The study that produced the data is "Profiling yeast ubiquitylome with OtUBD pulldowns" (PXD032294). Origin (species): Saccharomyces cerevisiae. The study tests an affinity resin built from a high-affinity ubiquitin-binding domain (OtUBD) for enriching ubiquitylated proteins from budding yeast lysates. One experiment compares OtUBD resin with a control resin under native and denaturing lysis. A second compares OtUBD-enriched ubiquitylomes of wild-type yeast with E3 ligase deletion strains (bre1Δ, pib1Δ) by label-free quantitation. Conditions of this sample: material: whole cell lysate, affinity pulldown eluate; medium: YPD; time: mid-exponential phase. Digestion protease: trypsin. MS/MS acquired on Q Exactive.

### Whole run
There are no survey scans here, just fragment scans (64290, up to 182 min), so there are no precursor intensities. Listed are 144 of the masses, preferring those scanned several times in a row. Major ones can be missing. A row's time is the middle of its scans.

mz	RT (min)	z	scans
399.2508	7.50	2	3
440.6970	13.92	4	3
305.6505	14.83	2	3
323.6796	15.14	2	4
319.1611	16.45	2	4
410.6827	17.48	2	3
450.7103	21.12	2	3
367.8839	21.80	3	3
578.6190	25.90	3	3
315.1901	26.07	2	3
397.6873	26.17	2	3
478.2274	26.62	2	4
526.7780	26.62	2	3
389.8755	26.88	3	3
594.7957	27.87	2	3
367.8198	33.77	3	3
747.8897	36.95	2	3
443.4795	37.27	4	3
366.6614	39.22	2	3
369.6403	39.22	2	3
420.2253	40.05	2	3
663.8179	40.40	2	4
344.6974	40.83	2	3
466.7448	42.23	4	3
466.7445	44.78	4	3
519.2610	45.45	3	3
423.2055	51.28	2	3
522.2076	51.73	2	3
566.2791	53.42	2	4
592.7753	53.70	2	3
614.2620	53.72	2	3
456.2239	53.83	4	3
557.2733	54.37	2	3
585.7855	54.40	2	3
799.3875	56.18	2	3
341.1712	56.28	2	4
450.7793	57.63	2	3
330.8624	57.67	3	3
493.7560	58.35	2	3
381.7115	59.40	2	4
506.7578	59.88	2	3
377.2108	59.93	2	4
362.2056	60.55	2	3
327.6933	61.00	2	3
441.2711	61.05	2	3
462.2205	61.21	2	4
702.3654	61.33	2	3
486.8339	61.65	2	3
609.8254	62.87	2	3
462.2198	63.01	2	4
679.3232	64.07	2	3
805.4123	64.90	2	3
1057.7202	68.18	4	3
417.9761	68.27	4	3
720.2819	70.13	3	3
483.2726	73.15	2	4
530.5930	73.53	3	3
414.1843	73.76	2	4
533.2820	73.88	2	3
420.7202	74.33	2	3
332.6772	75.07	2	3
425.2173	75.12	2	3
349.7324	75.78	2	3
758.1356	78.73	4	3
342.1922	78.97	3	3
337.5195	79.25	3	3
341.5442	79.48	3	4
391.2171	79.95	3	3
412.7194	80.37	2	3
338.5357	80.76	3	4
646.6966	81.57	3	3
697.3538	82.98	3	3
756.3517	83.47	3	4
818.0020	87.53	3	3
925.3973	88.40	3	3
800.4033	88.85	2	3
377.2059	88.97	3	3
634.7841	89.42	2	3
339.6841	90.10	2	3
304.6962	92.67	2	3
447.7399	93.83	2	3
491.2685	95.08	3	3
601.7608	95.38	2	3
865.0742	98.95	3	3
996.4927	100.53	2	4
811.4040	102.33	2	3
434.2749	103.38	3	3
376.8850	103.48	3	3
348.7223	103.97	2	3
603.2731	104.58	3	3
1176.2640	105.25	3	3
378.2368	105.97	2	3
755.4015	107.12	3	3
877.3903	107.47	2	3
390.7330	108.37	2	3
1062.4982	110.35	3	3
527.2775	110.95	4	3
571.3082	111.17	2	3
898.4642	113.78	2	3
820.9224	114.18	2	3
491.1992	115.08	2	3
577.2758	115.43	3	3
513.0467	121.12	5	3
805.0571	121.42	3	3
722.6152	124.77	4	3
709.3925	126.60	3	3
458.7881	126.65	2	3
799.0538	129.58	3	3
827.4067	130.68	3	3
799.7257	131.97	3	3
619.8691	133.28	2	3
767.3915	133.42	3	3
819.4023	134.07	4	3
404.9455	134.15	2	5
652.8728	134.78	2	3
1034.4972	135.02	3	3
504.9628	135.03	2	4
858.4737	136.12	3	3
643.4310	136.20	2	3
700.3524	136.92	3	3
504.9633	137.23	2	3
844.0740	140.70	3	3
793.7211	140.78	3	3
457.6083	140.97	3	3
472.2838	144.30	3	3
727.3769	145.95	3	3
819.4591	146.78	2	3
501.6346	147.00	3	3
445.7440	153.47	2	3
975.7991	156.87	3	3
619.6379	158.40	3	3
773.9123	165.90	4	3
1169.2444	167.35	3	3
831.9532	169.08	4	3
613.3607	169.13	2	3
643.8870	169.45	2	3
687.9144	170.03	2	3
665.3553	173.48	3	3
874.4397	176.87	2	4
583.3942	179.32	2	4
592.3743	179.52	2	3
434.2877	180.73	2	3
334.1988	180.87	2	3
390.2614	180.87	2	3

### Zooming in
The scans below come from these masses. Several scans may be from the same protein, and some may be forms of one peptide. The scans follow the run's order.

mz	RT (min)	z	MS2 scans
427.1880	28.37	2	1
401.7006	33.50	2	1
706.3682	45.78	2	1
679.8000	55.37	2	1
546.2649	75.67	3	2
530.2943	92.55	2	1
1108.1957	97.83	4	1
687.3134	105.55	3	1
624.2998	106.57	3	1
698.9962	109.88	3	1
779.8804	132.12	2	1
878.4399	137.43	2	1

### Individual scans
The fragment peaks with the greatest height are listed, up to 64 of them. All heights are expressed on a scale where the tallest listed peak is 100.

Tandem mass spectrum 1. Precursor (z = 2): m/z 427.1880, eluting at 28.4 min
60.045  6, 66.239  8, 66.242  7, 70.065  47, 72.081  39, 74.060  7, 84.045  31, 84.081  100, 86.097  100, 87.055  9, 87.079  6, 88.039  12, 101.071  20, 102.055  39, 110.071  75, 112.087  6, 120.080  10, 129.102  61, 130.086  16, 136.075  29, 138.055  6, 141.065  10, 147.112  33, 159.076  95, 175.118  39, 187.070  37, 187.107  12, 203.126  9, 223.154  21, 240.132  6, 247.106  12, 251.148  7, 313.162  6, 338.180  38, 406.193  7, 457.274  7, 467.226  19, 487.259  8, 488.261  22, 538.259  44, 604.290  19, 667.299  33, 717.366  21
Sequence: DAEAEYR
Conf.: 99%
Peaks accounted for: 84.045 is Imm-E-H2O, 88.039 is a1, 102.055 is Imm-E, 112.087 is Imm-R-NH3, 136.075 is Imm-Y, 159.076 is a2, 175.118 is y1, 187.070 is b2, 338.180 is y2, 467.226 is y3, 538.259 is y4, 667.299 is y5

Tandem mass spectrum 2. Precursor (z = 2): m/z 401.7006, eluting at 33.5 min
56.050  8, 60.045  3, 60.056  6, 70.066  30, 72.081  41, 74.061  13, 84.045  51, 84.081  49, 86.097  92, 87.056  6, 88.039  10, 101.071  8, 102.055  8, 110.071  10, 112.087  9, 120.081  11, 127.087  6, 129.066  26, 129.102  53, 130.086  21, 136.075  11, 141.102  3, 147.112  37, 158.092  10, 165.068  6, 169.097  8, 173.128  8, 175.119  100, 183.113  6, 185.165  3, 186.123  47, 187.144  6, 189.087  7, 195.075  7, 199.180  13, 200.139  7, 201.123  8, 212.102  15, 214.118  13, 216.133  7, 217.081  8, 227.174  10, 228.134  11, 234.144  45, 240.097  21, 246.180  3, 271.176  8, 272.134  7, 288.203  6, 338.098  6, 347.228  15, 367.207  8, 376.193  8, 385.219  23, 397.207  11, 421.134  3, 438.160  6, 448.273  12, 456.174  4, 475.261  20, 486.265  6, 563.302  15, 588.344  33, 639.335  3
Sequence: (-17.03)-QQDTLSK
Conf.: 99%
Peaks accounted for: 60.045 is Imm-S, 74.061 is Imm-T, 84.045 is a1, 84.081 is Imm-K-NH3, 86.097 is Imm-L/I, 88.039 is Imm-D, 101.071 is Imm-Q, 129.102 is y1-H2O, 130.086 is y1-NH3, 147.112 is y1, 212.102 is a2, 216.133 is y2-H2O, 234.144 is y2, 240.097 is b2, 338.098 is b3-NH3, 347.228 is y3, 438.160 is b4-H2O, 448.273 is y4, 456.174 is b4, 563.302 is y5

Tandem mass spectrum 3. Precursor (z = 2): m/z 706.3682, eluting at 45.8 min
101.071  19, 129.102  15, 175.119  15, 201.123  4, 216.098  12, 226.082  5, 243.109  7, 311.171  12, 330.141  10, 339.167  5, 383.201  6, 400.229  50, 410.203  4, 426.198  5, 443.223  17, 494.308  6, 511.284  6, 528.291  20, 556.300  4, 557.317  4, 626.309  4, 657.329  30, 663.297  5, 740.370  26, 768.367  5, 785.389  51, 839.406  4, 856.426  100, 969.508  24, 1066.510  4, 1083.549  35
Sequence: LSQNLAQEQPQR
Conf.: 99%
Peaks accounted for: 101.071 is Imm-Q, 175.119 is y1, 201.123 is b2, 216.098 is int SQ, 243.109 is int QN, 311.171 is b3-H2O, 330.141 is int SQN, 383.201 is y3-NH3, 400.229 is y3, 426.198 is b4-NH3, 443.223 is b4, 528.291 is y4, 657.329 is y5, 768.367 is y6-NH3, 785.389 is y6, 839.406 is y7-NH3, 856.426 is y7, 969.508 is y8, 1083.549 is y9

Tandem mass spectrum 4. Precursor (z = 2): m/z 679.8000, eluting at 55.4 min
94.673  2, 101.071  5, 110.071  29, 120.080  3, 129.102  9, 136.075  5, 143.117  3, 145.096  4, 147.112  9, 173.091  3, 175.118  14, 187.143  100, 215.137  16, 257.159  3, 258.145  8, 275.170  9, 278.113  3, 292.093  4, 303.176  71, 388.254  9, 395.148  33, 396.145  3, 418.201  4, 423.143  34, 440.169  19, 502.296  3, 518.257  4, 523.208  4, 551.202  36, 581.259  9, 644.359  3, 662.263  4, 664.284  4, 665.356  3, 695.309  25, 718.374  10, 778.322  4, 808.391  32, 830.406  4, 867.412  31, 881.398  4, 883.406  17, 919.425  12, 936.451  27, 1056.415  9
Sequence: MN(-17.03)GHQLNYDQR
Conf.: 70%
Peaks accounted for: 101.071 is Imm-Q, 110.071 is Imm-H, 136.075 is Imm-Y, 175.118 is y1, 278.113 is int NY, 303.176 is y2, 395.148 is a4, 418.201 is y3, 423.143 is b4, 523.208 is a5, 551.202 is b5, 581.259 is y4, 664.284 is b6, 695.309 is y5, 778.322 is b7, 808.391 is y6, 919.425 is y7-NH3, 936.451 is y7, 1056.415 is b9

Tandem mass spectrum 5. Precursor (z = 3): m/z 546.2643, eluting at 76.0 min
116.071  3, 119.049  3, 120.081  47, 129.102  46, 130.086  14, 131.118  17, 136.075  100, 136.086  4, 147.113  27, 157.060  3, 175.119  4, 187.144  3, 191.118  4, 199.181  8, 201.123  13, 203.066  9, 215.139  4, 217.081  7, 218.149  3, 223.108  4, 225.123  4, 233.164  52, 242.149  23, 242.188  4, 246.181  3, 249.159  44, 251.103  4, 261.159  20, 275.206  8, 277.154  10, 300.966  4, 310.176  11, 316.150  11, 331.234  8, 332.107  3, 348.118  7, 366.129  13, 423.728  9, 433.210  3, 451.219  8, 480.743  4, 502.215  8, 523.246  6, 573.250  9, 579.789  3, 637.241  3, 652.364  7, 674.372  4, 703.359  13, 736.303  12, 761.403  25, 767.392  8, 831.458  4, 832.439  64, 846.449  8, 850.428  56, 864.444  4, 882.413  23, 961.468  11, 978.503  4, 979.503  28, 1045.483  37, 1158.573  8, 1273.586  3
Sequence: IYSDIYDDDKVYK
Conf.: 99%
Peaks accounted for: 129.102 is y1-H2O, 130.086 is y1-NH3, 136.075 is Imm-Y, 147.113 is y1, 249.159 is a2, 277.154 is b2, 310.176 is y2, 316.150 is int SDI, 348.118 is int YSD-H2O, 366.129 is int YSD, 523.246 is y8++, 579.789 is y9++, 652.364 is y5, 767.392 is y6, 882.413 is y7, 1045.483 is y8, 1158.573 is y9, 1273.586 is y10

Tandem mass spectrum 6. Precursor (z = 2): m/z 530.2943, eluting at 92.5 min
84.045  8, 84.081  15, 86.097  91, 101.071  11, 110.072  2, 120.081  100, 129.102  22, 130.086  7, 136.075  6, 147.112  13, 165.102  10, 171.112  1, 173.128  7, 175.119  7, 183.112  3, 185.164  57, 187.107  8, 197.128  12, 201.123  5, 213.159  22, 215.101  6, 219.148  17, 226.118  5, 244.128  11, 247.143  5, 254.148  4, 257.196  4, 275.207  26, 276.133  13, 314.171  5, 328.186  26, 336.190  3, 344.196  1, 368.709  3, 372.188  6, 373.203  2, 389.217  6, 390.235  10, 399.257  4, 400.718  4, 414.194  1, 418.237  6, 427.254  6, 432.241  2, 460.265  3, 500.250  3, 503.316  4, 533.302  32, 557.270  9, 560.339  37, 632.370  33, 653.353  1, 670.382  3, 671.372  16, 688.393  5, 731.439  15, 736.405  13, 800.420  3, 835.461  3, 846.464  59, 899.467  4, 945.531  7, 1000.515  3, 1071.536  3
Sequence: (-17.03)-QLFQGIDKK
Conf.: 99%
Peaks accounted for: 84.045 is a1, 84.081 is Imm-K-NH3, 86.097 is Imm-L/I, 101.071 is Imm-Q, 120.081 is Imm-F, 129.102 is y1-H2O, 130.086 is y1-NH3, 147.112 is y1, 171.112 is int GI, 197.128 is a2, 244.128 is int DK, 257.196 is y2-H2O, 275.207 is y2, 276.133 is int FQ, 336.190 is y6-NH3++, 344.196 is a3, 372.188 is b3, 373.203 is y3-NH3, 389.217 is int LFQ, 390.235 is y3, 414.194 is int QGID, 418.237 is y7++, 500.250 is b4, 503.316 is y4, 557.270 is b5, 560.339 is y5, 670.382 is y6-H2O, 671.372 is y6-NH3, 688.393 is y6, 835.461 is y7

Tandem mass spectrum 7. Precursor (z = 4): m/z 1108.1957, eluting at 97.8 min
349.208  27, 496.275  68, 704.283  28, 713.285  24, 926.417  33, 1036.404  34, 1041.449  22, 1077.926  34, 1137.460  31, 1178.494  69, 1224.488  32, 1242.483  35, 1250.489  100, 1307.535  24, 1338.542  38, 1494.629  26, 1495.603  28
Sequence: FWDHSTDFTSNSYNNLGSNSSTNENDSNDHDSNNDFTTK with an M+1 precursor
Conf.: 45%
Could also be: FWDHSTDFTSNSYN(+0.98)NLGSNSSTNENDSNDHDSNNDFTTK, 20%; FWDHSTDFTSNSYNN(+0.98)LGSNSSTNENDSNDHDSNNDFTTK, 15%
Peaks accounted for, taking the likeliest candidate: 349.208 is y3, 496.275 is y4, 704.283 is y12++, 713.285 is b12++, 926.417 is y8, 1036.404 is b8, 1041.449 is y9, 1077.926 is y19++, 1137.460 is b9, 1178.494 is y10, 1224.488 is b10, 1250.489 is y23++, 1338.542 is b11, 1494.629 is y13

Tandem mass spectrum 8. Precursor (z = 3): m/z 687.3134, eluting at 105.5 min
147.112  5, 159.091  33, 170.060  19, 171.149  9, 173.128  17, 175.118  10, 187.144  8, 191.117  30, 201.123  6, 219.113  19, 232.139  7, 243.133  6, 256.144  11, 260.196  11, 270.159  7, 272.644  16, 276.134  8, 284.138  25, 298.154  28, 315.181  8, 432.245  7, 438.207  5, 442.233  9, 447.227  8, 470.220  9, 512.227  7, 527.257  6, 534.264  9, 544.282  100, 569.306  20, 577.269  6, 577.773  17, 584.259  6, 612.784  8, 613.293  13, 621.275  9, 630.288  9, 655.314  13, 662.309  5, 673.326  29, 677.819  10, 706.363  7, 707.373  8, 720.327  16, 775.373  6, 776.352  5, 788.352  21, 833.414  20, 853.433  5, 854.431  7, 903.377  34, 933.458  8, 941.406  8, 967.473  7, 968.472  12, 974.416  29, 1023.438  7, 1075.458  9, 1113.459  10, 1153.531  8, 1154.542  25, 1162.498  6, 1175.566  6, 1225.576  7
Sequence: WKPWWNSTADDEPNTGR
Conf.: 99%
Peaks accounted for: 159.091 is Imm-W, 175.118 is y1, 232.139 is y2, 256.144 is int PW-CO, 272.644 is y5++, 284.138 is int PW, 298.154 is b2-NH3, 315.181 is b2, 447.227 is y4, 470.220 is int PWW, 527.257 is y5-NH3, 544.282 is y5, 584.259 is int PWWN, 655.314 is y6-H2O, 673.326 is y6, 788.352 is y7, 903.377 is y8, 974.416 is y9, 1075.458 is y10, 1162.498 is y11

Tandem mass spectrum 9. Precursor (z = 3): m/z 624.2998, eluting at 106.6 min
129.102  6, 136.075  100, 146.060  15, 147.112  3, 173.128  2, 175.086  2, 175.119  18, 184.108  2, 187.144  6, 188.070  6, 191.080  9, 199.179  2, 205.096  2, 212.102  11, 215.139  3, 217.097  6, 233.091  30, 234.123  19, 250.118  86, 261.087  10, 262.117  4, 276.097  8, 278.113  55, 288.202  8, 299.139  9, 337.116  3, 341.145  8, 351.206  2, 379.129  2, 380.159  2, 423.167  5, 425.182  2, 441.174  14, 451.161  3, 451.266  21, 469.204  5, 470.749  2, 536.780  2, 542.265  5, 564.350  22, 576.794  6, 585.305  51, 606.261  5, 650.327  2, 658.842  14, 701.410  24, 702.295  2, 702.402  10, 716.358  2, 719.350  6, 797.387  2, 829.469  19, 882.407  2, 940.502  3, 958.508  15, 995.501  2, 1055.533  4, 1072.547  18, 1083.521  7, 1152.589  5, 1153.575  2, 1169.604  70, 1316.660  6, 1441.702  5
Sequence: NYYNFPNEQHLYLR
Conf.: 99%
Peaks accounted for: 136.075 is Imm-Y, 175.119 is y1, 184.108 is int PN-CO, 212.102 is int PN, 234.123 is int NF-CO, 250.118 is a2, 261.087 is b2-NH3, 262.117 is int NF, 278.113 is b2, 288.202 is y2, 341.145 is int PNE, 351.206 is y5++, 423.167 is b3-H2O, 425.182 is int YNF, 441.174 is b3, 451.266 is y3, 469.204 is int PNEQ, 470.749 is y7-H2O++, 536.780 is y8++, 564.350 is y4, 576.794 is y9-NH3++, 585.305 is y9++, 606.261 is int PNEQH, 650.327 is y10-NH3++, 658.842 is y10++, 701.410 is y5, 702.295 is b5, 719.350 is int PNEQHL, 797.387 is y12++, 829.469 is y6, 940.502 is y7-H2O, 958.508 is y7, 1055.533 is y8-NH3, 1072.547 is y8, 1152.589 is y9-NH3, 1169.604 is y9, 1316.660 is y10

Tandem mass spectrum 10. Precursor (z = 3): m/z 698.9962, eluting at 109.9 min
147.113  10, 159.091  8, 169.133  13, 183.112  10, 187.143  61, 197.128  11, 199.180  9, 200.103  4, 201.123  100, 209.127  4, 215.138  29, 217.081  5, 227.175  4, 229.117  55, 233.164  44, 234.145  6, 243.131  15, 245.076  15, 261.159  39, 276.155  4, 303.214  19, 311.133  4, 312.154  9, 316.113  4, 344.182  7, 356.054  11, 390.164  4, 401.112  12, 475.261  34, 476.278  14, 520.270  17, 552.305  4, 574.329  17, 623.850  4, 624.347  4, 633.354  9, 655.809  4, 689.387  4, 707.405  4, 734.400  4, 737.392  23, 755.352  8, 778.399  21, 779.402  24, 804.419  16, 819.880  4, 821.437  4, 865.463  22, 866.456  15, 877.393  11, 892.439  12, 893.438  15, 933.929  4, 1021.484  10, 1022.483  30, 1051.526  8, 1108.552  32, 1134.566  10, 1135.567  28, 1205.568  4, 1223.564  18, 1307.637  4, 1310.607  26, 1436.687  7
Sequence: no confident match

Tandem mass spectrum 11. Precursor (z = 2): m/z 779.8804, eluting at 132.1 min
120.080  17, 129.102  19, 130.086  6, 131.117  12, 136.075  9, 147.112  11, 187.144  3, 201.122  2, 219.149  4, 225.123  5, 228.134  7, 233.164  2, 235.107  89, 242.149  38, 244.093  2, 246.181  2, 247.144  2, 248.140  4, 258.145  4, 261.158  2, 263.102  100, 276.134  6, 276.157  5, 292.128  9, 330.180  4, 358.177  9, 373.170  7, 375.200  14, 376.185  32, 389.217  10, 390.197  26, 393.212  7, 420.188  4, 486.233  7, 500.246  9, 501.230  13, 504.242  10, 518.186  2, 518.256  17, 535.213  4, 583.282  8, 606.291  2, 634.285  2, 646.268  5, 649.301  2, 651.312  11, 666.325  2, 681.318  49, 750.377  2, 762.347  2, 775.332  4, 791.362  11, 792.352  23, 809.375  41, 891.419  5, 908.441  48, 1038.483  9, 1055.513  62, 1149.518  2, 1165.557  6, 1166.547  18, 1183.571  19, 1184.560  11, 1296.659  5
Sequence: DFLQFVQYQNEK
Conf.: 99%
Peaks accounted for: 120.080 is Imm-F, 129.102 is y1-H2O, 130.086 is y1-NH3, 136.075 is Imm-Y, 147.112 is y1, 219.149 is int FV-CO, 228.134 is int VQ, 233.164 is int FL-CO, 235.107 is a2, 242.149 is int LQ, 244.093 is int NE, 247.144 is int FV, 248.140 is int QF-CO, 258.145 is y2-H2O, 261.158 is int FL, 263.102 is b2, 276.134 is int QF, 276.157 is y2, 292.128 is int QY, 358.177 is b3-H2O, 373.170 is y3-NH3, 375.200 is int QFV, 376.185 is b3, 389.217 is int FLQ, 390.197 is y3, 420.188 is int QYQ, 486.233 is b4-H2O, 500.246 is y4-H2O, 501.230 is y4-NH3, 504.242 is b4, 518.256 is y4, 535.213 is int YQNE, 583.282 is y9-H2O++, 634.285 is b5-NH3, 651.312 is b5, 681.318 is y5, 750.377 is b6, 791.362 is y6-H2O, 792.352 is y6-NH3, 809.375 is y6, 891.419 is y7-NH3, 908.441 is y7, 1038.483 is y8-NH3, 1055.513 is y8, 1165.557 is y9-H2O, 1166.547 is y9-NH3, 1183.571 is y9, 1296.659 is y10

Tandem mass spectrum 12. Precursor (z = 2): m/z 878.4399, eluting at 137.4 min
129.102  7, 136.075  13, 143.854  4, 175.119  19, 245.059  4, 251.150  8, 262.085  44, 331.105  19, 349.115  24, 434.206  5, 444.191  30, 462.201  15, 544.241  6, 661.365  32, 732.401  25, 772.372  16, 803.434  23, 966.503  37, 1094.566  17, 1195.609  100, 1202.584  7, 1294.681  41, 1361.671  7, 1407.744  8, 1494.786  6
Sequence: M(+15.99)NSLVTQYAAPLFER
Conf.: 99%
Peaks accounted for: 136.075 is Imm-Y, 175.119 is y1, 245.059 is b2-NH3, 262.085 is b2, 331.105 is b3-H2O, 349.115 is b3, 434.206 is y3-NH3, 444.191 is b4-H2O, 462.201 is b4, 544.241 is b5-NH3, 661.365 is y5, 732.401 is y6, 772.372 is b7-H2O, 803.434 is y7, 966.503 is y8, 1094.566 is y9, 1195.609 is y10, 1294.681 is y11, 1407.744 is y12, 1494.786 is y13

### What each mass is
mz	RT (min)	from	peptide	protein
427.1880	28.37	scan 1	DAEAEYR	SEC18
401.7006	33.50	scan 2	(-17.03)-QQDTLSK	YMR160W
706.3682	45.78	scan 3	LSQNLAQEQPQR	YMR160W
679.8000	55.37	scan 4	MN(-17.03)GHQLNYDQR (uncertain)	YMR160W, if the peptide is right
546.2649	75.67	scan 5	IYSDIYDDDKVYK	YMR160W
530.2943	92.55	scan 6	(-17.03)-QLFQGIDKK	YMR160W
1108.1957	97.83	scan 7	FWDHSTDFTSNSYNNLGSNSSTNENDSNDHDSNNDFTTK with an M+1 precursor (only a guess)	YMR160W, if the peptide is right
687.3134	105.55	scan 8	WKPWWNSTADDEPNTGR	YMR160W
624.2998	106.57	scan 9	NYYNFPNEQHLYLR	YMR160W
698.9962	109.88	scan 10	unassigned	-
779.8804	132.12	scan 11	DFLQFVQYQNEK	YMR160W
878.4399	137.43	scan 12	M(+15.99)NSLVTQYAAPLFER	ELO2

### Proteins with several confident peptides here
- Scans 2, 3, 5, 6, 8, 9 and 11: 7 peptides of Uncharacterized protein YMR160W (YMR160W, Q03823). These scans cover residues 40-56, 222-235, 278-289, 422-437, 646-657 and 664-676 of its 816 residues. Scans 4 and 7 may belong here too.